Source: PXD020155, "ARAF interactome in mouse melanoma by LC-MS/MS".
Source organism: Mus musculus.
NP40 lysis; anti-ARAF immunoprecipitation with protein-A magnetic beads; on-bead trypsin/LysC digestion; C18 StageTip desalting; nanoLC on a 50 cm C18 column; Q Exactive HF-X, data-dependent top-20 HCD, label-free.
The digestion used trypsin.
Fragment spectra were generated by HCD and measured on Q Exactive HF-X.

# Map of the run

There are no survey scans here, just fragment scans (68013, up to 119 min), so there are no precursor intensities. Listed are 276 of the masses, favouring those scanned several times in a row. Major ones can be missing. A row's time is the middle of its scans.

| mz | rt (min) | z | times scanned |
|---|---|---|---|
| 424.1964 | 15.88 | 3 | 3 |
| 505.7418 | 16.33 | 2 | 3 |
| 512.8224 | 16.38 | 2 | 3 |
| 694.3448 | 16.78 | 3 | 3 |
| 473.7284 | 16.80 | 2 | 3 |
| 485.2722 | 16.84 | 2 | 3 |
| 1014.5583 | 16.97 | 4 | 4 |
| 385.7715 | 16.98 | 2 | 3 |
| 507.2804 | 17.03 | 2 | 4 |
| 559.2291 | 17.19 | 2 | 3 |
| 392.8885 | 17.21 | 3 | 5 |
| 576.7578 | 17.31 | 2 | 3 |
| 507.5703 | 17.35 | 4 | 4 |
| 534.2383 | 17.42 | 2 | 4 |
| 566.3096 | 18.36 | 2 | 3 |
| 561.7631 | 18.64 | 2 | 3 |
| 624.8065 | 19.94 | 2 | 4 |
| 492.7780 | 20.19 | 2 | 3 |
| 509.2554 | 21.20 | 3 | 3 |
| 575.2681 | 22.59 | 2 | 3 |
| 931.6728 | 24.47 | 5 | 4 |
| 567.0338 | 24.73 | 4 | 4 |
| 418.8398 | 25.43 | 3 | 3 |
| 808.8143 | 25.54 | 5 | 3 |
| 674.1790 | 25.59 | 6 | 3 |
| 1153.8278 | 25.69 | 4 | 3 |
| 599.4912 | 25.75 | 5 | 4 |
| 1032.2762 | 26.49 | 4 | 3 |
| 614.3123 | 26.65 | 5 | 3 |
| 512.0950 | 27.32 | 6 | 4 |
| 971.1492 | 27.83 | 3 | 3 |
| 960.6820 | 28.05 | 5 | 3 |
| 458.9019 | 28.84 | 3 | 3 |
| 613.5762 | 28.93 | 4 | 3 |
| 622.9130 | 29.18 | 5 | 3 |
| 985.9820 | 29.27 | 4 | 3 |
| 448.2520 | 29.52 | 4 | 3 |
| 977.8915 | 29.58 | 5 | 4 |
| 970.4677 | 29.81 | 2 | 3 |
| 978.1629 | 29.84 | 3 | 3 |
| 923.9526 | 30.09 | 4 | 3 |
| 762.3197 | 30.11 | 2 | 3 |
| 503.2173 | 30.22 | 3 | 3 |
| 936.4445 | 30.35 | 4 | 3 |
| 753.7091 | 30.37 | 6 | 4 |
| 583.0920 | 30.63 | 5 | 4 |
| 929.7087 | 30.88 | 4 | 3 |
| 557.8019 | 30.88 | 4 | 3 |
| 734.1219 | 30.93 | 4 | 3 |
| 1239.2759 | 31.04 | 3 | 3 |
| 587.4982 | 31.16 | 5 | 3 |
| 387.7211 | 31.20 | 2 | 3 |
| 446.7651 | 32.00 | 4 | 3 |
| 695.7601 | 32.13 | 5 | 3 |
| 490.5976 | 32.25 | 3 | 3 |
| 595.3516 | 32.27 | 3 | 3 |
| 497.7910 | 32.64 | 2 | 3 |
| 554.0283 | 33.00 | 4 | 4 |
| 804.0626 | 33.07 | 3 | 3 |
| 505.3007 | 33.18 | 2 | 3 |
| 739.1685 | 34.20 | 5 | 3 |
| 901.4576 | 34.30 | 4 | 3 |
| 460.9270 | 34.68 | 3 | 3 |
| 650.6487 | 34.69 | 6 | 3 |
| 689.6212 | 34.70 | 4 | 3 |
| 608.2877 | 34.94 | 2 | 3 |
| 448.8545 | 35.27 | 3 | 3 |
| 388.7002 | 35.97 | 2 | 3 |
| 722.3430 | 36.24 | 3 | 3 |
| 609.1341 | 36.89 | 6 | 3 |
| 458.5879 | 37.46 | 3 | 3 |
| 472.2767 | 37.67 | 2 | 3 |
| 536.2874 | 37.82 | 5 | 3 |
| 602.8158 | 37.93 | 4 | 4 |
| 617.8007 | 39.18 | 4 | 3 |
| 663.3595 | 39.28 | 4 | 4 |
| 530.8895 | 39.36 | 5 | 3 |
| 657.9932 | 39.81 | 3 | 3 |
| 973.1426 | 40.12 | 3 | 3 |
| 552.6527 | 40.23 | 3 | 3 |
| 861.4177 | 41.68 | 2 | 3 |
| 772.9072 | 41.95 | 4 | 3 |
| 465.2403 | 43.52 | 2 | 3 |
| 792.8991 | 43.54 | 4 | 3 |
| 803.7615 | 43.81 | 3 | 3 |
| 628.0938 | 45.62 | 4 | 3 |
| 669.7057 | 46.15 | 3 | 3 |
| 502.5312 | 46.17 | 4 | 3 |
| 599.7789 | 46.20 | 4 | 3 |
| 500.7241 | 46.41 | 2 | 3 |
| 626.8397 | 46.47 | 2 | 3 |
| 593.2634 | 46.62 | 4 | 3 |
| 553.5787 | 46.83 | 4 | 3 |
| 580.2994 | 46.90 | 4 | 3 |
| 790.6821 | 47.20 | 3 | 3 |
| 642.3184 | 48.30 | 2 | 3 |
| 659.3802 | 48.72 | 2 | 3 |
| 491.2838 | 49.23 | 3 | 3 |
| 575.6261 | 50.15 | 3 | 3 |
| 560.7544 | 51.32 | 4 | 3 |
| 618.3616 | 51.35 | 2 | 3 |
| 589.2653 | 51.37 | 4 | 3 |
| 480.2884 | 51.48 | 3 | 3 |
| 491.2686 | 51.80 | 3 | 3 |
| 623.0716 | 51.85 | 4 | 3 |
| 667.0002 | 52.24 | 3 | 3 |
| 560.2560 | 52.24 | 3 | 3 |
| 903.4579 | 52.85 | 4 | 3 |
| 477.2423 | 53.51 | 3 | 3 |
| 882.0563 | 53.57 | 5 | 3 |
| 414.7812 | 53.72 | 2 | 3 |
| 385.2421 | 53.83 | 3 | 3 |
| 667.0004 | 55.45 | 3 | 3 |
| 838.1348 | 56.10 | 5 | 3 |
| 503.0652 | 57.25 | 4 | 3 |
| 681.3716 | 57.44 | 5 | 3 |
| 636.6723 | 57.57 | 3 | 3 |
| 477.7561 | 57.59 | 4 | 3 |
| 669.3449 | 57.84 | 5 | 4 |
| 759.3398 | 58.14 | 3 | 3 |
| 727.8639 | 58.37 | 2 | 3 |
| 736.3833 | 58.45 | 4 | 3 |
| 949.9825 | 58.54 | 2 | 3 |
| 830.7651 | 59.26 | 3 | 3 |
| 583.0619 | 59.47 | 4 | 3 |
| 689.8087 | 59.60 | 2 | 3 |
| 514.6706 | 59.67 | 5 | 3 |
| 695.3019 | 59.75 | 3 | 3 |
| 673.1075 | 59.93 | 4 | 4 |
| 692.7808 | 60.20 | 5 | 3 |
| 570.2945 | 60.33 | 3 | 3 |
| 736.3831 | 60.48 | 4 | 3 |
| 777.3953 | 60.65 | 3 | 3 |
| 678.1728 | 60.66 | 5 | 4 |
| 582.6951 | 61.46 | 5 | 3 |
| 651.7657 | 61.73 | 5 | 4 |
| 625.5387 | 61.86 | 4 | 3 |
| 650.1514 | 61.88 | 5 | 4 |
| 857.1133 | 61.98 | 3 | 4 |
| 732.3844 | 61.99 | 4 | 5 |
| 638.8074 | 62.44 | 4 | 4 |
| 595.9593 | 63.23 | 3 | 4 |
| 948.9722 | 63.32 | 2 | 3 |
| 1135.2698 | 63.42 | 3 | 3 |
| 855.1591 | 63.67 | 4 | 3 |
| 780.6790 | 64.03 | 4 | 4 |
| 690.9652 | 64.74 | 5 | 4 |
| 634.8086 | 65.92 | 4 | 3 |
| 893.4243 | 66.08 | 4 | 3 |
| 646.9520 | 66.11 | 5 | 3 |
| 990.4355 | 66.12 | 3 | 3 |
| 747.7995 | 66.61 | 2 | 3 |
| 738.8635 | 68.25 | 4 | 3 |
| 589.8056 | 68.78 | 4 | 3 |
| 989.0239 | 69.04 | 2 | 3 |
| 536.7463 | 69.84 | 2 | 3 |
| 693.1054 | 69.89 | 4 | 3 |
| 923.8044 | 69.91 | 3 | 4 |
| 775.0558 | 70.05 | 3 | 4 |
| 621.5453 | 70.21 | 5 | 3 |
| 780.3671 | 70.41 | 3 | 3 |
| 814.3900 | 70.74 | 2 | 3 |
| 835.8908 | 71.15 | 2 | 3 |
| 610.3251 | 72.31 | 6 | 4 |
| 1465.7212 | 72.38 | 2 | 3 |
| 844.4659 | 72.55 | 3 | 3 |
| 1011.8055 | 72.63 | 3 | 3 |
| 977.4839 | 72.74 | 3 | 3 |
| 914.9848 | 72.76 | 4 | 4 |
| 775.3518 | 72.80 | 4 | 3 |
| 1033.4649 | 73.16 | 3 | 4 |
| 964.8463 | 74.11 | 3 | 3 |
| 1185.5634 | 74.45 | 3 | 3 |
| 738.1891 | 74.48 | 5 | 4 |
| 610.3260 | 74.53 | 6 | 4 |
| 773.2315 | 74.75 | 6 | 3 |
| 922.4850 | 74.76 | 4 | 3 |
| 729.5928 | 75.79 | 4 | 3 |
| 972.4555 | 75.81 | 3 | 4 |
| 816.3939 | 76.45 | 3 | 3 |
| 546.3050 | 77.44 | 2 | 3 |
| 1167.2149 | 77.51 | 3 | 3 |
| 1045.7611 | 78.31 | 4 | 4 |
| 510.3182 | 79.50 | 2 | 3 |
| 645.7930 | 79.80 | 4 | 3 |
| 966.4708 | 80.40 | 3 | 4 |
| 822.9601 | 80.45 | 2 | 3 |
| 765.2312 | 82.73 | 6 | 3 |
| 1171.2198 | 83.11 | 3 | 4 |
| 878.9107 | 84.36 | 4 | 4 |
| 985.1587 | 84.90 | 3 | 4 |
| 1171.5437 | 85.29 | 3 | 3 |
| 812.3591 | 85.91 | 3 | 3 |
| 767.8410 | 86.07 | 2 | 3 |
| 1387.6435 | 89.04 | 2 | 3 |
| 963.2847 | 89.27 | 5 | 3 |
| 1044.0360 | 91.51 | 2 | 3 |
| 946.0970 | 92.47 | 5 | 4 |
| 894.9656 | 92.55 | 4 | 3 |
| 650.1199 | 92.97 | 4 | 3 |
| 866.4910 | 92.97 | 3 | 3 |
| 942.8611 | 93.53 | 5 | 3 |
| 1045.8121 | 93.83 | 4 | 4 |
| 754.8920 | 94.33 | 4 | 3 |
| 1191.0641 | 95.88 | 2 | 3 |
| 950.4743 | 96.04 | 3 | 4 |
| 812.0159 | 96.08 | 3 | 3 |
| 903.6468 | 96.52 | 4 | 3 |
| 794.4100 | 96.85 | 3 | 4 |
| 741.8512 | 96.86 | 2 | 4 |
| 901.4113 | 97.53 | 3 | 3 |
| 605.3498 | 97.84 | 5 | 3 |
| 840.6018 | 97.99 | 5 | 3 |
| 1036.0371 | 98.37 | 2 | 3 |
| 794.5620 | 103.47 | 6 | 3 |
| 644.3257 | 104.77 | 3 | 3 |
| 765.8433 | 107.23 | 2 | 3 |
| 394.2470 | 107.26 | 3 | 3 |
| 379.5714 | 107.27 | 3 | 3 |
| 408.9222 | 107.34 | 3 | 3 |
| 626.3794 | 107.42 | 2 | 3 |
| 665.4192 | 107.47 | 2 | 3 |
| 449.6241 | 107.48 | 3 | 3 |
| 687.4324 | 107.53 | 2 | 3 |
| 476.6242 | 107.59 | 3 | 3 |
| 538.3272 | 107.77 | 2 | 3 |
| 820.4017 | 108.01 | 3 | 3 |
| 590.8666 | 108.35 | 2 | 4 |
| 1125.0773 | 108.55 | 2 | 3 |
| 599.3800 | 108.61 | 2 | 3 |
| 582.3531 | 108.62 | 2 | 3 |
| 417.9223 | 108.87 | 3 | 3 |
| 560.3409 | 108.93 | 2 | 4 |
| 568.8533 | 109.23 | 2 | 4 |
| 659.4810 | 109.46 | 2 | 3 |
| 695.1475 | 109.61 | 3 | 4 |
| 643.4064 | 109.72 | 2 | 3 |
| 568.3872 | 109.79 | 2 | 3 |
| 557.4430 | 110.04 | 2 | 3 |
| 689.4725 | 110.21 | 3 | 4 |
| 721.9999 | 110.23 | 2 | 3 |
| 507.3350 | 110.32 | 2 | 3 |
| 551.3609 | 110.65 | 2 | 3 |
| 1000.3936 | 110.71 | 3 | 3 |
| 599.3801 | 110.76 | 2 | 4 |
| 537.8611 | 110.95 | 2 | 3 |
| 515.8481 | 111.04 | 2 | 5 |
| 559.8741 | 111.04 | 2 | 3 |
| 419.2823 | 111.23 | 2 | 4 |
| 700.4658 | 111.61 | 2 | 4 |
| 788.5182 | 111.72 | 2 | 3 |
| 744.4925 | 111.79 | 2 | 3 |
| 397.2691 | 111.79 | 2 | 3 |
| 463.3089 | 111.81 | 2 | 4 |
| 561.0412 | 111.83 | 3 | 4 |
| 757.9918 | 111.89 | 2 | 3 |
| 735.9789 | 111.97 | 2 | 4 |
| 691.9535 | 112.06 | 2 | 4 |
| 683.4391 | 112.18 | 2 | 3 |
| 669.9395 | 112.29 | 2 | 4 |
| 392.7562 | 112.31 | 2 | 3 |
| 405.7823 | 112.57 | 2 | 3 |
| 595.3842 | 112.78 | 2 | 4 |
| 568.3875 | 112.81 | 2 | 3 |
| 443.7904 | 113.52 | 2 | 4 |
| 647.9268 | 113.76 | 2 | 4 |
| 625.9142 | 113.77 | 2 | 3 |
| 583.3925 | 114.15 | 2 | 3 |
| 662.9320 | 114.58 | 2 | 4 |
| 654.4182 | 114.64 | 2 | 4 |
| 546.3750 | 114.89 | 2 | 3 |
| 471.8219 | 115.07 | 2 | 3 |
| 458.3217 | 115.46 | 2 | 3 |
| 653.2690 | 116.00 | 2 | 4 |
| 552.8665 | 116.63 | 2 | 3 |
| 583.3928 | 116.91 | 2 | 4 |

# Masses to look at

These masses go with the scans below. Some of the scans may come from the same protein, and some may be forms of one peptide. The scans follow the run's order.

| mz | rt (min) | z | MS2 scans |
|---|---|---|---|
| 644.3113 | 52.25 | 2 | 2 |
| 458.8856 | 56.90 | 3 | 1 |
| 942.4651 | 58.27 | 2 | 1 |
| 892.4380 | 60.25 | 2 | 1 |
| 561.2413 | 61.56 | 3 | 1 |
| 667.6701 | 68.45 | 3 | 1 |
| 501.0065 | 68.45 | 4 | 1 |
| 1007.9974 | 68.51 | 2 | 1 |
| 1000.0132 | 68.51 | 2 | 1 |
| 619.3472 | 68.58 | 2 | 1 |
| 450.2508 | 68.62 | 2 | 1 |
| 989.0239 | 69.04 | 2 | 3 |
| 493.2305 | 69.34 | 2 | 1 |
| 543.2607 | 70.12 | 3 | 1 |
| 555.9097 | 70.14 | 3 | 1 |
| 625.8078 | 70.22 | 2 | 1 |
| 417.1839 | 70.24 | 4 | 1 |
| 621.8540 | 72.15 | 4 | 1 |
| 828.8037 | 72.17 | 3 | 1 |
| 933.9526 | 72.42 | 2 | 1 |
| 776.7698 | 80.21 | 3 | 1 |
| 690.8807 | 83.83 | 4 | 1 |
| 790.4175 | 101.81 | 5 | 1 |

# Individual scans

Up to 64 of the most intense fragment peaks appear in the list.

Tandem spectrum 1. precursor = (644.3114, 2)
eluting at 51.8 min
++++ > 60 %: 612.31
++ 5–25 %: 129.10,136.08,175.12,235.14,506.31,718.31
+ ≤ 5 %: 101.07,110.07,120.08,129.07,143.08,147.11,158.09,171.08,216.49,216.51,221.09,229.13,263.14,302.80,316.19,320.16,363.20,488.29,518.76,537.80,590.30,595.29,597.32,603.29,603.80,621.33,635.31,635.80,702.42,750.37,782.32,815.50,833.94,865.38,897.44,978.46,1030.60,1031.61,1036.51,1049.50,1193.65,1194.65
What each peak is: 175.12 (y(1)), 506.31 (y(4)), 621.33 (y(5)), 750.37 (y(6)), 897.44 (y(7)), 782.32 (b(6)), 158.09 (y(1)-NH3), 229.13 (y(2)-NH3), 1036.51 (y(8)-NH3), 518.76 (y(8)-NH3²⁺), 171.08 (b(2)-CH4SO), 603.29 (b(5)-CH4SO), 718.31 (b(6)-CH4SO), 865.38 (b(7)-CH4SO), 978.46 (b(8)-CH4SO), 1049.50 (b(9)-CH4SO), 612.31 (prec-CH4SO²⁺), 635.31 (prec-H2O²⁺), 635.80 (prec-NH3²⁺), 120.08 (immonium F)
ID: SM[+15.9949]RFEDFLAR
P(correct): 0.99
Likely also present: VYGAGSSLYGGTITINARK (3+, m/z 643.35): 147.11 (y(1)), 263.14 (b(2)), 320.16 (b(3)), 488.29 (y(4)), 702.42 (y(6)), 1030.60 (y(10))

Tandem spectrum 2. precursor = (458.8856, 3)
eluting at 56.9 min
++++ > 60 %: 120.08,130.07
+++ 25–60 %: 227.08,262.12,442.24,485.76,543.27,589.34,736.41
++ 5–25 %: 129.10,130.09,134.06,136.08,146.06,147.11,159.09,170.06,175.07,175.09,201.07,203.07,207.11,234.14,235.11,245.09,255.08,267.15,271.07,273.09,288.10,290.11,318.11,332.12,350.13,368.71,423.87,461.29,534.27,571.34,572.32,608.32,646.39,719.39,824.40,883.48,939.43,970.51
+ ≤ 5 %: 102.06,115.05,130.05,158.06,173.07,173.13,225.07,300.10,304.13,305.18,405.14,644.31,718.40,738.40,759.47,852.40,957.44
What each peak is: 147.11 (y(1)), 234.14 (y(2)), 305.18 (y(3)), 589.34 (y(5)), 736.41 (y(6)), 368.71 (y(6)²⁺), 883.48 (y(7)), 442.24 (y(7)²⁺), 970.51 (y(8)), 485.76 (y(8)²⁺), 543.27 (y(9)²⁺), 644.31 (y(10)²⁺), 290.11 (b(2)), 405.14 (b(3)), 129.10 (y(1)-H2O), 130.09 (y(1)-NH3), 572.32 (y(5)-NH3), 718.40 (y(6)-H2O), 719.39 (y(6)-NH3), 534.27 (y(9)-H2O²⁺), 262.12 (a(2)), 175.07 (internal-DS-CO), 203.07 (internal-DS), 207.11 (internal-SF-CO), 235.11 (internal-SF), 318.11 (internal-W[+15.9949]D), 332.12 (internal-DSF-H2O), 350.13 (internal-DSF), 120.08 (immonium F), 159.09 (immonium W)
ID: SW[+15.9949]DSFFQRASK
P(correct): 0.90

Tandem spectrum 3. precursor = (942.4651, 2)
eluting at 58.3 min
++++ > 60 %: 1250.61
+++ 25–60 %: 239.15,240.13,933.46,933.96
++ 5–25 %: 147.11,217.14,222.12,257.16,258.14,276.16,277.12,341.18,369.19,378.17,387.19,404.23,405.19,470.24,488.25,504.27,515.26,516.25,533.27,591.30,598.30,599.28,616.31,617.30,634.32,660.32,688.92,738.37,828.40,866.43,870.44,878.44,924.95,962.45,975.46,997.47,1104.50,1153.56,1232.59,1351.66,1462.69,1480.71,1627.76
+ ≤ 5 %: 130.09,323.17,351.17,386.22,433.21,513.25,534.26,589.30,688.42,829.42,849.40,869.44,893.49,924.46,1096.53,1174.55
What each peak is: 147.11 (y(1)), 276.16 (y(2)), 504.27 (y(4)), 591.30 (y(5)), 738.37 (y(6)), 866.43 (y(7)), 997.47 (y(8)), 1096.53 (y(9)), 1153.56 (y(10)), 1250.61 (y(11)), 1351.66 (y(12)), 1480.71 (y(13)), 1627.76 (y(14)), 878.44 (y(15)²⁺), 257.16 (b(2)), 404.23 (b(3)), 533.27 (b(4)), 634.32 (b(5)), 130.09 (y(1)-NH3), 258.14 (y(2)-H2O), 849.40 (y(7)-NH3), 1232.59 (y(11)-H2O), 239.15 (b(2)-H2O), 240.13 (b(2)-NH3), 386.22 (b(3)-H2O), 515.26 (b(4)-H2O), 516.25 (b(4)-NH3), 616.31 (b(5)-H2O), 617.30 (b(5)-NH3), 870.44 (b(8)-NH3), 1462.69 (b(13)-NH3), 933.46 (prec-H2O²⁺), 933.96 (prec-NH3²⁺), 277.12 (internal-FE), 378.17 (internal-FET), 513.25 (internal-PGVMQ), 660.32 (internal-PGVMQF)
ID: QKFETPGVMQFSVEEK
P(correct): 0.99

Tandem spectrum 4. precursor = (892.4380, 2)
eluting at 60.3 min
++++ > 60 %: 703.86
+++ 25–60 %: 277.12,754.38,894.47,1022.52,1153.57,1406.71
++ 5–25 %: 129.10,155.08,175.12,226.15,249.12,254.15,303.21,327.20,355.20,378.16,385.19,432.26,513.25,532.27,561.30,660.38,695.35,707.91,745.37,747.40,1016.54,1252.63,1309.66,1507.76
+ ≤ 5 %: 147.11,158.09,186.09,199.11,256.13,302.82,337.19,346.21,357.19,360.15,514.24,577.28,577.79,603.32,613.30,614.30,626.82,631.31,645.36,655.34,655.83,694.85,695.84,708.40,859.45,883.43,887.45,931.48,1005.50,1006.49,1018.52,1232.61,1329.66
What each peak is: 175.12 (y(1)), 303.21 (y(2)), 432.26 (y(3)), 561.30 (y(4)), 747.40 (y(6)), 894.47 (y(7)), 1022.52 (y(8)), 1153.57 (y(9)), 577.28 (y(9)²⁺), 1252.63 (y(10)), 626.82 (y(10)²⁺), 1309.66 (y(11)), 1406.71 (y(12)), 703.86 (y(12)²⁺), 1507.76 (y(13)), 754.38 (y(13)²⁺), 277.12 (b(2)), 378.16 (b(3)), 631.31 (b(6)), 158.09 (y(1)-NH3), 1005.50 (y(8)-NH3), 694.85 (y(12)-H2O²⁺), 695.35 (y(12)-NH3²⁺), 745.37 (y(13)-H2O²⁺), 360.15 (b(3)-H2O), 613.30 (b(6)-H2O), 249.12 (a(2)), 603.32 (a(6)), 883.43 (prec-H2O²⁺), 155.08 (internal-PG), 199.11 (internal-TP), 254.15 (internal-PGV), 256.13 (internal-TPG), 355.20 (internal-TPGV), 385.19 (internal-PGVM), 513.25 (internal-PGVMQ), 577.79 (y(9)²⁺ iso1)
ID: FETPGVMQFSVEEKR
P(correct): 0.99

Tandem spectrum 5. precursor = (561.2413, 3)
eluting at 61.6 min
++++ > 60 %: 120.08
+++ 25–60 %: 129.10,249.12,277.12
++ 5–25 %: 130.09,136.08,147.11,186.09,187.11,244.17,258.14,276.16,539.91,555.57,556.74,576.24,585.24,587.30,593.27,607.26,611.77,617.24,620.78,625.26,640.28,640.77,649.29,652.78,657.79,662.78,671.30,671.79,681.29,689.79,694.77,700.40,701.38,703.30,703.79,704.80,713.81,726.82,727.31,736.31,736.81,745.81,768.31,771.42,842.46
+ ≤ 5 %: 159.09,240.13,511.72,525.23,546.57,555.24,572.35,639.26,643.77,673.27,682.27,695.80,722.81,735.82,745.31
What each peak is: 147.11 (y(1)), 276.16 (y(2)), 652.78 (y(11)²⁺), 703.30 (y(12)²⁺), 277.12 (b(2)), 129.10 (y(1)-H2O), 130.09 (y(1)-NH3), 258.14 (y(2)-H2O), 620.78 (y(11)-CH4SO²⁺), 643.77 (y(11)-H2O²⁺), 671.30 (y(12)-CH4SO²⁺), 249.12 (a(2)), 539.91 (prec-CH4SO³⁺), 555.24 (prec-H2O³⁺), 555.57 (prec-NH3³⁺), 120.08 (immonium F)
ID: FETPGVM[+15.9949]QFSVEEK with a calcium ion in place of two protons (+37.947 Da) (unlocalised)
P(correct): 0.20
Runners-up: FETP[+15.9949]GVMQFSVEEK with a calcium ion in place of two protons (+37.947 Da); the site is not settled (0.20)
Positional isomers that this scan does not fully resolve.

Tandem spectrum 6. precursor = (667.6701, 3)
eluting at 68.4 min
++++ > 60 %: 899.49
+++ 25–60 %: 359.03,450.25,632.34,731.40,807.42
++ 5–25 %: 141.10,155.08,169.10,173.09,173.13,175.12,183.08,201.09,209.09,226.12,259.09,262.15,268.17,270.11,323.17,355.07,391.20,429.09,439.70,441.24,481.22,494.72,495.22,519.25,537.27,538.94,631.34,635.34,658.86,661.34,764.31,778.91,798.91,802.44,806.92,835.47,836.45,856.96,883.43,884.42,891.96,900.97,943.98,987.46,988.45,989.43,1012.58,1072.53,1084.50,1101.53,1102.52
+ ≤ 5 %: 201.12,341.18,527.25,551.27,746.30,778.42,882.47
What each peak is: no ion series assigned
ID: none found

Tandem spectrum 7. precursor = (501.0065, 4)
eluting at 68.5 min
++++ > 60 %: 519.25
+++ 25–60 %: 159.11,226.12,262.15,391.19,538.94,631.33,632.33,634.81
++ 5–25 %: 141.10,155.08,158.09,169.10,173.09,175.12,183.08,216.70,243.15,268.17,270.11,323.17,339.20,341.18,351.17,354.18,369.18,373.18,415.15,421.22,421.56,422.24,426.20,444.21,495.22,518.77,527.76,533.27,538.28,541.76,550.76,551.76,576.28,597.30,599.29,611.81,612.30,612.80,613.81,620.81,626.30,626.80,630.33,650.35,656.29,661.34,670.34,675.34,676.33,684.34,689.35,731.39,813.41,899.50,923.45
What each peak is: no ion series assigned
ID: no confident match

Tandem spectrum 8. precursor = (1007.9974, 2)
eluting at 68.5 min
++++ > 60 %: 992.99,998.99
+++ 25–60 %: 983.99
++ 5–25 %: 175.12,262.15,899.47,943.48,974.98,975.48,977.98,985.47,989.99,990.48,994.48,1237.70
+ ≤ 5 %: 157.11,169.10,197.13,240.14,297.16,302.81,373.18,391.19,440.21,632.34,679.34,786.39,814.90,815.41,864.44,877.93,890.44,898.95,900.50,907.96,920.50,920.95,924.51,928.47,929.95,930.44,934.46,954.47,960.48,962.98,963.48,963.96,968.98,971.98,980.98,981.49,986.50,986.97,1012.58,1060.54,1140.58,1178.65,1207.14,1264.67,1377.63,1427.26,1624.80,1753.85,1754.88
What each peak is: no ion series assigned
ID: no peptide assigned

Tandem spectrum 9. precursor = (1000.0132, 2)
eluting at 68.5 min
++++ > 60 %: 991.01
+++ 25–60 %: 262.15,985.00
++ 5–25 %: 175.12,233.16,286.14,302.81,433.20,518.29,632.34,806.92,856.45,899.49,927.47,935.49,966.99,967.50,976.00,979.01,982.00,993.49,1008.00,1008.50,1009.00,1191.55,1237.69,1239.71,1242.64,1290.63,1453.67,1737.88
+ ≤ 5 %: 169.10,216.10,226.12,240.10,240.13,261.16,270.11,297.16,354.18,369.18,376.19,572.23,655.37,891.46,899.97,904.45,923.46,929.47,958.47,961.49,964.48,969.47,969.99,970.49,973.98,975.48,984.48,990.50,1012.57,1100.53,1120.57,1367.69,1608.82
What each peak is: no ion series assigned
ID: none found

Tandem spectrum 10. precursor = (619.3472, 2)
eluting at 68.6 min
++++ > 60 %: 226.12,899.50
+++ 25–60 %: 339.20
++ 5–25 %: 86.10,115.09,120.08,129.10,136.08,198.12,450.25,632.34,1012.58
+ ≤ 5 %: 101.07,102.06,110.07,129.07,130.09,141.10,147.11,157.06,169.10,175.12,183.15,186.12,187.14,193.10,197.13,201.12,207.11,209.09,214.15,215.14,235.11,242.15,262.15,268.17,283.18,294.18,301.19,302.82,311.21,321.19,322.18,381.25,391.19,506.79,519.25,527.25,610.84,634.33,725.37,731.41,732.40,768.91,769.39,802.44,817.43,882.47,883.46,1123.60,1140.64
What each peak is: 175.12 (y(1)), 262.15 (y(2)), 391.19 (y(3)), 519.25 (y(4)), 632.34 (y(5)), 731.41 (y(6)), 802.44 (y(7)), 899.50 (y(8)), 450.25 (y(8)²⁺), 1012.58 (y(9)), 506.79 (y(9)²⁺), 1140.64 (y(10)), 226.12 (b(2)), 339.20 (b(3)), 882.47 (y(8)-NH3), 1123.60 (y(10)-NH3), 209.09 (b(2)-NH3), 321.19 (b(3)-H2O), 322.18 (b(3)-NH3), 198.12 (a(2)), 311.21 (a(3)), 610.84 (prec-NH3²⁺), 141.10 (internal-PA-CO), 169.10 (internal-PA), 214.15 (internal-QL-CO), 242.15 (internal-QL), 268.17 (internal-PAV), 381.25 (internal-LPAV), 86.10 (immonium L/I), 101.07 (immonium Q), 102.06 (immonium E)
ID: PQLPAVLQESR
P(correct): 0.99

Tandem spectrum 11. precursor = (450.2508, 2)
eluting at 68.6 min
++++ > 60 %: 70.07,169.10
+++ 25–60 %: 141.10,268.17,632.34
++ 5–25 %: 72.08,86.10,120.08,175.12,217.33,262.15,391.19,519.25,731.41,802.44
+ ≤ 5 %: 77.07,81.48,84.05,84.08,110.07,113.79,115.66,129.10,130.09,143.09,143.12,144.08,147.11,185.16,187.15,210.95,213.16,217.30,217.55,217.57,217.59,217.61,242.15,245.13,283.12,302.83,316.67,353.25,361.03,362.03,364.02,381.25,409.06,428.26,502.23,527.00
Relative to scan 10, the neutral mass is about 338.19 Da lighter. The peaks in common include that scan's y(1), y(2), y(3), y(4), y(5), y(6) and y(7).
What each peak is: 175.12 (y(1)), 262.15 (y(2)), 391.19 (y(3)), 519.25 (y(4)), 632.34 (y(5)), 316.67 (y(5)²⁺), 731.41 (y(6)), 802.44 (y(7)), 169.10 (b(2)), 268.17 (b(3)), 381.25 (b(4)), 245.13 (y(2)-NH3), 502.23 (y(4)-NH3), 141.10 (a(2)), 353.25 (a(4)), 185.16 (internal-VL-CO), 213.16 (internal-VL), 242.15 (internal-LQ), 70.07 (immonium P), 72.08 (immonium V), 84.05 (immonium E-H2O), 86.10 (immonium L/I)
ID: PAVLQESR
P(correct): 0.99

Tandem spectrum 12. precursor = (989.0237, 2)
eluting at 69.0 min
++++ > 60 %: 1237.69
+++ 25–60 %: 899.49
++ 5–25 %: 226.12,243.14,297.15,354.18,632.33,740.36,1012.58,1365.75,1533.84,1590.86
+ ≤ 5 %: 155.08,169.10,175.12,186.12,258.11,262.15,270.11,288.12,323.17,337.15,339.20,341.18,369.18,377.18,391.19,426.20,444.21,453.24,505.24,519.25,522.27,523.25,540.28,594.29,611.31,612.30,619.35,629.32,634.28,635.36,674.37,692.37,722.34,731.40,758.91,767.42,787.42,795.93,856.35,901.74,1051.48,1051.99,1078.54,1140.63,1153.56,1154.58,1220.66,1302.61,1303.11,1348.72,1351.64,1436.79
Against scan 10, the neutral mass is about 739.35 Da heavier. Shared peaks include that scan's y(2), y(3), y(4), y(5), y(6), y(8), y(9) and y(10). Moved by the same mass: that scan's b(3) to 1078.54 (b(11) here).
What each peak is: 175.12 (y(1)), 262.15 (y(2)), 391.19 (y(3)), 519.25 (y(4)), 632.33 (y(5)), 731.40 (y(6)), 899.49 (y(8)), 1012.58 (y(9)), 1140.63 (y(10)), 1237.69 (y(11)), 619.35 (y(11)²⁺), 1365.75 (y(12)), 1436.79 (y(13)), 1533.84 (y(14)), 767.42 (y(14)²⁺), 1590.86 (y(15)), 795.93 (y(15)²⁺), 288.12 (b(3)), 444.21 (b(5)), 612.30 (b(7)), 740.36 (b(8)), 1078.54 (b(11)), 1220.66 (y(11)-NH3), 1348.72 (y(12)-NH3), 674.37 (y(12)-H2O²⁺), 758.91 (y(14)-NH3²⁺), 787.42 (y(15)-NH3²⁺), 270.11 (b(3)-H2O), 369.18 (b(4)-H2O), 426.20 (b(5)-H2O), 523.25 (b(6)-H2O), 594.29 (b(7)-H2O), 722.34 (b(8)-H2O), 155.08 (internal-GP), 169.10 (internal-PA), 226.12 (internal-QP), 258.11 (internal-QE), 297.15 (internal-PAQ), 339.20 (internal-PQL), 341.18 (internal-SVGP), 354.18 (internal-QPQ), 522.27 (internal-PAQPQ)
ID: EASVGPAQPQLPAVLQESR
P(correct): 0.99

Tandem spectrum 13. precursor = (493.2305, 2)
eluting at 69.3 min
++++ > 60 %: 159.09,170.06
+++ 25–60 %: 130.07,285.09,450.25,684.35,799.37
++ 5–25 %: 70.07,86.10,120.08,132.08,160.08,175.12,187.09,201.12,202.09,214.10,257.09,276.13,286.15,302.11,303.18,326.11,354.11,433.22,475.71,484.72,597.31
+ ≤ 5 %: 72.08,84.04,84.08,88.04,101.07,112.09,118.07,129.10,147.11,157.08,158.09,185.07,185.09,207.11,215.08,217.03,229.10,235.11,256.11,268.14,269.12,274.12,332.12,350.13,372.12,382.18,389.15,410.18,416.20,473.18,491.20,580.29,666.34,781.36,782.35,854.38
What each peak is: 175.12 (y(1)), 303.18 (y(2)), 450.25 (y(3)), 597.31 (y(4)), 684.35 (y(5)), 799.37 (y(6)), 302.11 (b(2)), 389.15 (b(3)), 158.09 (y(1)-NH3), 286.15 (y(2)-NH3), 433.22 (y(3)-NH3), 580.29 (y(4)-NH3), 666.34 (y(5)-H2O), 781.36 (y(6)-H2O), 782.35 (y(6)-NH3), 274.12 (a(2)), 484.72 (prec-NH3²⁺), 207.11 (internal-SF-CO), 235.11 (internal-SF), 276.13 (internal-FQ), 332.12 (internal-DSF-H2O), 350.13 (internal-DSF), 382.18 (internal-SFF), 84.04 (immonium Q-NH3), 88.04 (immonium D), 101.07 (immonium Q), 112.09 (immonium R-NH3), 120.08 (immonium F), 159.09 (immonium W)
ID: WDSFFQR
P(correct): 0.99

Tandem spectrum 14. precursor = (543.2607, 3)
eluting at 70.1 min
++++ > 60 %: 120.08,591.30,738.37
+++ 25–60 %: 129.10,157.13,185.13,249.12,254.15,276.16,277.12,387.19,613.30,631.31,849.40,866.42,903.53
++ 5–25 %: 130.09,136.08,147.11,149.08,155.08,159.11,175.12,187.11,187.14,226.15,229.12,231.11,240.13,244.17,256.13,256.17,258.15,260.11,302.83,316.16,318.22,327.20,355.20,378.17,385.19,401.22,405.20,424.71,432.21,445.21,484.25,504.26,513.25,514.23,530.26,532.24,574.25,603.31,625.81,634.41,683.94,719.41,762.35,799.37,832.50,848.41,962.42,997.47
Relative to scan 4, the neutral mass is about 156.10 Da lighter. Shared peaks include that scan's b(2), b(3) and b(6). Moved by the same mass: scan 4's y(2) to 147.11 (y(1) here), y(3) to 276.16 (y(2) here), y(4) to 405.20 (y(3) here), y(6) to 591.30 (y(5) here), y(7) to 738.37 (y(6) here).
What each peak is: 147.11 (y(1)), 276.16 (y(2)), 405.20 (y(3)), 504.26 (y(4)), 591.30 (y(5)), 738.37 (y(6)), 866.42 (y(7)), 997.47 (y(8)), 625.81 (y(11)²⁺), 277.12 (b(2)), 378.17 (b(3)), 532.24 (b(5)), 631.31 (b(6)), 762.35 (b(7)), 129.10 (y(1)-H2O), 130.09 (y(1)-NH3), 258.15 (y(2)-H2O), 387.19 (y(3)-H2O), 848.41 (y(7)-H2O), 849.40 (y(7)-NH3), 424.71 (y(7)-H2O²⁺), 514.23 (b(5)-H2O), 613.30 (b(6)-H2O), 249.12 (a(2)), 603.31 (a(6)), 155.08 (internal-PG), 159.11 (internal-SV-CO), 187.11 (internal-SV), 229.12 (internal-VE), 254.15 (internal-PGV), 256.13 (internal-TPG), 260.11 (internal-MQ), 355.20 (internal-TPGV), 385.19 (internal-PGVM), 513.25 (internal-PGVMQ), 120.08 (immonium F)
ID: FETPGVMQFSVEEK
P(correct): 0.99

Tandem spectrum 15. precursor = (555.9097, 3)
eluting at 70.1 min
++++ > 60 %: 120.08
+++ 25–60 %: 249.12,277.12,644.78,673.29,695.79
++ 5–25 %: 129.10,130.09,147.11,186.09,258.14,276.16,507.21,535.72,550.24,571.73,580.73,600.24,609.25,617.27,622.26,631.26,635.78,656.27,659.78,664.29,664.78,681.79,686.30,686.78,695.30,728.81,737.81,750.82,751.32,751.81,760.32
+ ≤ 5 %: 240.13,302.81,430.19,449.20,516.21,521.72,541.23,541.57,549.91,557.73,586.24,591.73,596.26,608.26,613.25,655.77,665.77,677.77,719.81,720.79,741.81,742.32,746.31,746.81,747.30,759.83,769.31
What each peak is: 147.11 (y(1)), 276.16 (y(2)), 596.26 (y(10)²⁺), 644.78 (y(11)²⁺), 430.19 (y(11)³⁺), 695.30 (y(12)²⁺), 759.83 (y(13)²⁺), 277.12 (b(2)), 129.10 (y(1)-H2O), 130.09 (y(1)-NH3), 258.14 (y(2)-H2O), 635.78 (y(11)-H2O²⁺), 686.30 (y(12)-H2O²⁺), 750.82 (y(13)-H2O²⁺), 249.12 (a(2)), 549.91 (prec-H2O³⁺), 550.24 (prec-NH3³⁺), 120.08 (immonium F), 751.32 (y(13)-H2O²⁺ iso1)
ID: FETPGVMQFSVEEK, carrying a calcium ion in place of two protons (+37.947 Da) at an undetermined site
P(correct): 0.40

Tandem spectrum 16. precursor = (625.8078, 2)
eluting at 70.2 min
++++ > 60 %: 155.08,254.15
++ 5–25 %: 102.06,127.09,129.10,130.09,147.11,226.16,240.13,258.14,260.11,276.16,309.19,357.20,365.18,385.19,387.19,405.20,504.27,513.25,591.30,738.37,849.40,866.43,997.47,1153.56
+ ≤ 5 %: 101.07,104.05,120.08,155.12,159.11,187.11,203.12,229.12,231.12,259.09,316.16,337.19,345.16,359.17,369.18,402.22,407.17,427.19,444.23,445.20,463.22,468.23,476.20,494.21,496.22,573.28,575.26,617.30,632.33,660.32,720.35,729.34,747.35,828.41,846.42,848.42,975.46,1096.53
Compared with scan 14, this peptide measures about 377.16 Da lighter. Recurring here: scan 14's y(1), y(2), y(3), y(4), y(5), y(6), y(7) and y(8). Shifted by that mass: that scan's b(5) to 155.08 (b(2) here), b(6) to 254.15 (b(3) here), b(7) to 385.19 (b(4) here).
What each peak is: 147.11 (y(1)), 276.16 (y(2)), 405.20 (y(3)), 504.27 (y(4)), 591.30 (y(5)), 738.37 (y(6)), 866.43 (y(7)), 997.47 (y(8)), 1096.53 (y(9)), 1153.56 (y(10)), 155.08 (b(2)), 254.15 (b(3)), 385.19 (b(4)), 513.25 (b(5)), 660.32 (b(6)), 747.35 (b(7)), 846.42 (b(8)), 975.46 (b(9)), 129.10 (y(1)-H2O), 130.09 (y(1)-NH3), 258.14 (y(2)-H2O), 387.19 (y(3)-H2O), 848.42 (y(7)-H2O), 849.40 (y(7)-NH3), 496.22 (b(5)-NH3), 729.34 (b(7)-H2O), 828.41 (b(8)-H2O), 127.09 (a(2)), 226.16 (a(3)), 357.20 (a(4)), 617.30 (prec-NH3²⁺), 159.11 (internal-SV-CO), 187.11 (internal-SV), 203.12 (internal-VM-CO), 229.12 (internal-VE), 231.12 (internal-VM), 259.09 (internal-EE), 260.11 (internal-MQ), 359.17 (internal-VMQ), 407.17 (internal-MQF), 463.22 (internal-FSVE), 494.21 (internal-MQFS), 101.07 (immonium Q), 102.06 (immonium E), 104.05 (immonium M), 120.08 (immonium F)
ID: PGVMQFSVEEK
P(correct): 0.99

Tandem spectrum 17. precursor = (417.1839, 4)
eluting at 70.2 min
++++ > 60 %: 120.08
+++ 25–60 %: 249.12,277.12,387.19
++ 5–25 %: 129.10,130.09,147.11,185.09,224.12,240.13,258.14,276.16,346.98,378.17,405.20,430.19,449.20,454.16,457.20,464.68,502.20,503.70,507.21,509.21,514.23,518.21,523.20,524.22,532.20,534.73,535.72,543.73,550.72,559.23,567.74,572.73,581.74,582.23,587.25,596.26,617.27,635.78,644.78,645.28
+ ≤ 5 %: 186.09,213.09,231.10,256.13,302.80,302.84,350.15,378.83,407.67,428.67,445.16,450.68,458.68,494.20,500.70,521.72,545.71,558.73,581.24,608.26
Against scan 14, the neutral mass is about 37.95 Da heavier. Recurring here: that scan's b(2), b(3), y(1) and y(2). Moved by the same mass, divided by the ion's charge: that scan's y(11)²⁺ to 644.78.
What each peak is: 147.11 (y(1)), 276.16 (y(2)), 518.21 (y(8)²⁺), 596.26 (y(10)²⁺), 644.78 (y(11)²⁺), 277.12 (b(2)), 378.17 (b(3)), 129.10 (y(1)-H2O), 130.09 (y(1)-NH3), 258.14 (y(2)-H2O), 509.21 (y(8)-H2O²⁺), 558.73 (y(9)-H2O²⁺), 559.23 (y(9)-NH3²⁺), 587.25 (y(10)-H2O²⁺), 635.78 (y(11)-H2O²⁺), 514.23 (b(5)-H2O), 249.12 (a(2)), 213.09 (internal-ET-H2O), 231.10 (internal-ET), 256.13 (internal-TPG), 120.08 (immonium F), 645.28 (y(11)²⁺ iso1)
ID: FETPGVMQFSVEEK and a calcium ion in place of two protons (+37.947 Da), position not fixed by the fragments
P(correct): 0.90

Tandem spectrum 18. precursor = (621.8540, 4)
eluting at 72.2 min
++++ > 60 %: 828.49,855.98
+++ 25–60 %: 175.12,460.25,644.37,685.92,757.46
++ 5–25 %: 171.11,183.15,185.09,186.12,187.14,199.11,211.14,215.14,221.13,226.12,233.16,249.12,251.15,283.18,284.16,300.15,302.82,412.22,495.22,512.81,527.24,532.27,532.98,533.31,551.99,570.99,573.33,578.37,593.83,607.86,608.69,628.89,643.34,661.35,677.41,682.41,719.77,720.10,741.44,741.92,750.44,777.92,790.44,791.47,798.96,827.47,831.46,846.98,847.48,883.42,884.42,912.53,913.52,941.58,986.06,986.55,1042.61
What each peak is: 175.12 (y(1)), 578.37 (y(9)²⁺), 628.89 (y(10)²⁺), 685.92 (y(11)²⁺), 750.44 (y(12)²⁺), 798.96 (y(13)²⁺), 532.98 (y(13)³⁺), 827.47 (y(14)²⁺), 551.99 (y(14)³⁺), 855.98 (y(15)²⁺), 570.99 (y(15)³⁺), 912.53 (y(16)²⁺), 608.69 (y(16)³⁺), 986.06 (y(17)²⁺), 211.14 (b(2)), 661.35 (b(6)), 831.46 (b(8)), 677.41 (y(11)-NH3²⁺), 741.44 (y(12)-H2O²⁺), 741.92 (y(12)-NH3²⁺), 846.98 (y(15)-H2O²⁺), 847.48 (y(15)-NH3²⁺), 643.34 (b(6)-H2O), 183.15 (a(2)), 171.11 (internal-IG), 187.14 (internal-TL-CO), 199.11 (internal-PT), 215.14 (internal-TL), 221.13 (internal-TF-CO), 249.12 (internal-TF), 300.15 (internal-PTT), 533.31 (y(13)³⁺ iso1)
ID: LPTTTFIGGPENTLSLREIIRR
P(correct): 0.99
Likely also present: LSTIALALGVER (2+, m/z 621.88): 460.25 (y(4)), 573.33 (y(5)), 644.37 (y(6)), 757.46 (y(7)), 828.49 (y(8)), 941.58 (y(9))

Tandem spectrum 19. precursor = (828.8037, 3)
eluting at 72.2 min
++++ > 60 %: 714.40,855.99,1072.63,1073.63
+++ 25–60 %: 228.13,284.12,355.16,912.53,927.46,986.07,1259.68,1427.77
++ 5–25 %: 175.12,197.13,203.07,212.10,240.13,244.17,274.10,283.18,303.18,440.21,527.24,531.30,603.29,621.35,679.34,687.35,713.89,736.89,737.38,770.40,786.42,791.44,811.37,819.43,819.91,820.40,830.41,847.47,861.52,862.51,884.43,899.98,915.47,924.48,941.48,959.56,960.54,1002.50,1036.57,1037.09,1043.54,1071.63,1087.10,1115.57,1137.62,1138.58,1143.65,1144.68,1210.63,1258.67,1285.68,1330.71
The same neutral mass as scan 18, in a different charge state and at about the same time. The peaks in common include that scan's y(1), y(15)²⁺, y(16)²⁺ and y(17)²⁺.
What each peak is: 175.12 (y(1)), 855.99 (y(15)²⁺), 912.53 (y(16)²⁺), 986.07 (y(17)²⁺), 1036.57 (y(18)²⁺), 1087.10 (y(19)²⁺), 1137.62 (y(20)²⁺), 899.98 (b(17)²⁺), 847.47 (y(15)-NH3²⁺), 1210.63 (b(12)-H2O)
ID: LPTTTFIGGPENTLSLREIIRR
P(correct): 0.90

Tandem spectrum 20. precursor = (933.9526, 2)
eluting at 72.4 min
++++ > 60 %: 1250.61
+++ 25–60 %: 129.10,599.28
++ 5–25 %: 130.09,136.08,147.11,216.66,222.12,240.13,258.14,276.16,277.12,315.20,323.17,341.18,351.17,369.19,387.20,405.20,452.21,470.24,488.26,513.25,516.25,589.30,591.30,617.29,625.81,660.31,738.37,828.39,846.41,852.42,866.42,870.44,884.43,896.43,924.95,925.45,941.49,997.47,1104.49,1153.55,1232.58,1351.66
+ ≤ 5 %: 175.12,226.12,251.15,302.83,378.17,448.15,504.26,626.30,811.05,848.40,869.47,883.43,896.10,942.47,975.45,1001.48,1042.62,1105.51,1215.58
Relative to scan 3, the neutral mass is about 17.03 Da lighter. Shared peaks include that scan's y(4), y(5), y(6), y(7), y(8), y(10), y(11) and y(12). Shifted by that mass: that scan's b(2) to 240.13, b(3) to 387.20, b(4) to 516.25, b(5) to 617.29.
What each peak is: 147.11 (y(1)), 276.16 (y(2)), 405.20 (y(3)), 504.26 (y(4)), 591.30 (y(5)), 738.37 (y(6)), 866.42 (y(7)), 997.47 (y(8)), 1153.55 (y(10)), 1250.61 (y(11)), 625.81 (y(11)²⁺), 1351.66 (y(12)), 240.13 (b(2)), 387.20 (b(3)), 516.25 (b(4)), 617.29 (b(5)), 870.44 (b(8)), 1001.48 (b(9)), 129.10 (y(1)-H2O), 130.09 (y(1)-NH3), 258.14 (y(2)-H2O), 222.12 (b(2)-H2O), 369.19 (b(3)-H2O), 599.28 (b(5)-H2O), 852.42 (b(8)-H2O), 589.30 (a(5)), 924.95 (prec-H2O²⁺), 925.45 (prec-NH3²⁺), 277.12 (internal-FE), 378.17 (internal-FET), 513.25 (internal-PGVMQ)
ID: [-17.0265]-QKFETPGVMQFSVEEK
P(correct): 0.99

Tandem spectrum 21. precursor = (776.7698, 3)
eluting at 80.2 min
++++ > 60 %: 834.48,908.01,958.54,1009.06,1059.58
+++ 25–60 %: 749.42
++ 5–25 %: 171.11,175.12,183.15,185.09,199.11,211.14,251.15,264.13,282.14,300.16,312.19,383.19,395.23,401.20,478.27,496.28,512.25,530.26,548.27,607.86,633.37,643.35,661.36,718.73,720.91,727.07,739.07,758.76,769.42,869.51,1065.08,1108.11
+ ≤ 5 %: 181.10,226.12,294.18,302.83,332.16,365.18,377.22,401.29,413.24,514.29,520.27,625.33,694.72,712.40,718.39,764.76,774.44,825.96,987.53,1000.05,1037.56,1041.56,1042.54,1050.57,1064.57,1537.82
Relative to scan 18, this peptide measures about 156.10 Da lighter. Recurring here: scan 18's b(2), b(6) and y(1). Moved by the same mass, divided by the ion's charge: that scan's y(11)²⁺ to 607.86 (y(10)²⁺ here), y(13)²⁺ to 720.91 (y(12)²⁺ here), y(14)²⁺ to 749.42 (y(13)²⁺ here), y(16)²⁺ to 834.48 (y(15)²⁺ here), y(17)²⁺ to 908.01 (y(16)²⁺ here).
What each peak is: 175.12 (y(1)), 401.29 (y(3)), 607.86 (y(10)²⁺), 720.91 (y(12)²⁺), 749.42 (y(13)²⁺), 834.48 (y(15)²⁺), 908.01 (y(16)²⁺), 958.54 (y(17)²⁺), 1009.06 (y(18)²⁺), 1059.58 (y(19)²⁺), 1108.11 (y(20)²⁺), 739.07 (y(20)³⁺), 211.14 (b(2)), 312.19 (b(3)), 413.24 (b(4)), 514.29 (b(5)), 661.36 (b(6)), 774.44 (b(7)), 869.51 (y(7)-NH3), 712.40 (y(12)-NH3²⁺), 1537.82 (y(14)-NH3), 769.42 (y(14)-NH3²⁺), 825.96 (y(15)-NH3²⁺), 1000.05 (y(18)-H2O²⁺), 1050.57 (y(19)-H2O²⁺), 294.18 (b(3)-H2O), 395.23 (b(4)-H2O), 496.28 (b(5)-H2O), 643.35 (b(6)-H2O), 183.15 (a(2)), 171.11 (internal-IG), 181.10 (internal-PT-H2O), 199.11 (internal-PT), 282.14 (internal-PTT-H2O), 300.16 (internal-PTT), 401.20 (internal-PTTT), 548.27 (internal-PTTTF)
ID: LPTTTFIGGPENTLSLREIIR
P(correct): 0.99

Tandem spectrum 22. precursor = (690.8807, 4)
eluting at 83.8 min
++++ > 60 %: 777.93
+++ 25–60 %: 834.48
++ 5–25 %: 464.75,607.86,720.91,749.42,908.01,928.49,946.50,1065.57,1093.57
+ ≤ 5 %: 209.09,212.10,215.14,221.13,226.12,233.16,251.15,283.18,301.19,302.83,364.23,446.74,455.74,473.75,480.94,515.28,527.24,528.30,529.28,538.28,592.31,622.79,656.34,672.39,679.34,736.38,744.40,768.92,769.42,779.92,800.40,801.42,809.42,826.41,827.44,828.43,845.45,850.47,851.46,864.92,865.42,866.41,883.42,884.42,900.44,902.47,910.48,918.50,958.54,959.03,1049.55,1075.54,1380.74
Against scan 21, the neutral mass is about 432.21 Da heavier. Recurring here: scan 21's y(10)²⁺, y(12)²⁺, y(13)²⁺, y(15)²⁺, y(16)²⁺ and y(17)²⁺. Shifted by that mass: scan 21's b(3) to 744.40 (b(6) here), b(4) to 845.45 (b(7) here), b(5) to 946.50 (b(8) here), b(6) to 1093.57 (b(9) here).
What each peak is: 607.86 (y(10)²⁺), 672.39 (y(11)²⁺), 720.91 (y(12)²⁺), 480.94 (y(12)³⁺), 749.42 (y(13)²⁺), 777.93 (y(14)²⁺), 834.48 (y(15)²⁺), 908.01 (y(16)²⁺), 958.54 (y(17)²⁺), 744.40 (b(6)), 845.45 (b(7)), 946.50 (b(8)), 473.75 (b(8)²⁺), 1093.57 (b(9)), 768.92 (y(14)-H2O²⁺), 769.42 (y(14)-NH3²⁺), 529.28 (b(4)-NH3), 827.44 (b(7)-H2O), 828.43 (b(7)-NH3), 928.49 (b(8)-H2O), 464.75 (b(8)-H2O²⁺), 538.28 (b(9)-H2O²⁺), 918.50 (a(8)), 1065.57 (a(9)), 212.10 (internal-GGP), 215.14 (internal-TL)
ID: EFRLPTTTFIGGPENTLSLREIIR
P(correct): 0.90

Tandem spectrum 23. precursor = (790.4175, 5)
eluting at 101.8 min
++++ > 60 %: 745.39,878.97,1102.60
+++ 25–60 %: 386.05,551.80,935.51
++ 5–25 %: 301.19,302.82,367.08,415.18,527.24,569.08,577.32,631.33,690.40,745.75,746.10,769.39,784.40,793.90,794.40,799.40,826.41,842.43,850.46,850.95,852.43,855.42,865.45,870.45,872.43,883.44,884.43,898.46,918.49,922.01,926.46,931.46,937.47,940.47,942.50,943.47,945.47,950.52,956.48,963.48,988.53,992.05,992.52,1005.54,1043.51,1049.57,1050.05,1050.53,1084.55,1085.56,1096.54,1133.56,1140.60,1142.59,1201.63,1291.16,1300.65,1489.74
What each peak is: 577.32 (y(5)), 690.40 (y(6)), 1005.54 (y(9)), 1102.60 (y(10)), 551.80 (y(10)²⁺), 963.48 (b(8)), 631.33 (b(11)²⁺), 745.39 (b(13)²⁺), 793.90 (b(14)²⁺), 850.46 (b(15)²⁺), 878.97 (b(16)²⁺), 935.51 (b(17)²⁺), 992.05 (b(18)²⁺), 1049.57 (b(19)²⁺), 1142.59 (b(21)²⁺), 988.53 (y(9)-NH3), 1085.56 (y(10)-NH3), 945.47 (b(8)-H2O), 870.45 (b(16)-NH3²⁺), 1291.16 (b(24)-H2O²⁺), 415.18 (internal-LDAD), 794.40 (b(14)²⁺ iso1)
ID: AYQIRGHHVAQLDPLGILDADLDSFVPSDLITTIDK picked at isotope +1
P(correct): 0.90

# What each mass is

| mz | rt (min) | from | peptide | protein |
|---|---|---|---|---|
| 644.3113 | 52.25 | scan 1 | SM[+15.9949]RFEDFLAR | Ogdhl |
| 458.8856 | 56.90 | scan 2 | SW[+15.9949]DSFFQRASK | Ogdhl |
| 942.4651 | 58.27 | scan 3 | QKFETPGVMQFSVEEK | Ogdhl |
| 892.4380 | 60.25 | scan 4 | FETPGVMQFSVEEKR | Ogdhl |
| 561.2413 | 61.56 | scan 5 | FETPGVM[+15.9949]QFSVEEK and a calcium ion in place of two protons (+37.947 Da), position not fixed by the fragments (only a guess) | Ogdhl, if the peptide is right |
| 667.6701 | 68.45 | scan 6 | unknown | - |
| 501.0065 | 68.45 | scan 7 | unknown | - |
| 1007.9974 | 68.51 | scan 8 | unknown | - |
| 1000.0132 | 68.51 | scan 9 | unknown | - |
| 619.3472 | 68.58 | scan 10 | PQLPAVLQESR | Ogdhl |
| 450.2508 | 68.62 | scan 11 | PAVLQESR | Ogdhl |
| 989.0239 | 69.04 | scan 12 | EASVGPAQPQLPAVLQESR | Ogdhl |
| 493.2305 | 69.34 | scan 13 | WDSFFQR | Ogdhl |
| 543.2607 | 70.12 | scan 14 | FETPGVMQFSVEEK | Ogdhl |
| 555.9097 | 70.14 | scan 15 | FETPGVMQFSVEEK with a calcium ion in place of two protons (+37.947 Da); the site is not settled (only a guess) | Ogdhl, if the peptide is right |
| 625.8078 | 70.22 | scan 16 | PGVMQFSVEEK | Ogdhl |
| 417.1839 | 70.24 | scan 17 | FETPGVMQFSVEEK with a calcium ion in place of two protons (+37.947 Da) (unlocalised) | Ogdhl |
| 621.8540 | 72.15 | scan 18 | LPTTTFIGGPENTLSLREIIRR | Ogdhl |
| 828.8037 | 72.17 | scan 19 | LPTTTFIGGPENTLSLREIIRR | Ogdhl |
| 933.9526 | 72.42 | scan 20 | [-17.0265]-QKFETPGVMQFSVEEK | Ogdhl |
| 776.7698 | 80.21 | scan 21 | LPTTTFIGGPENTLSLREIIR | Ogdhl |
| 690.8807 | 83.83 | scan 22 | EFRLPTTTFIGGPENTLSLREIIR | Ogdhl |
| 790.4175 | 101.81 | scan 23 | AYQIRGHHVAQLDPLGILDADLDSFVPSDLITTIDK picked at isotope +1 | Ogdhl |

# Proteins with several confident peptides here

- Scans 1, 2, 3, 4, 10, 11, 12, 13, 14, 16, 17, 18, 19, 20, 21, 22 and 23: 14 peptides of 2-oxoglutarate dehydrogenase-like, mitochondrial (Ogdhl, B2RXT3). These scans cover residues 69-98, 123-158, 172-196, 223-239 and 248-257 of its 1010 residues. Scans 5 and 15 may belong here too.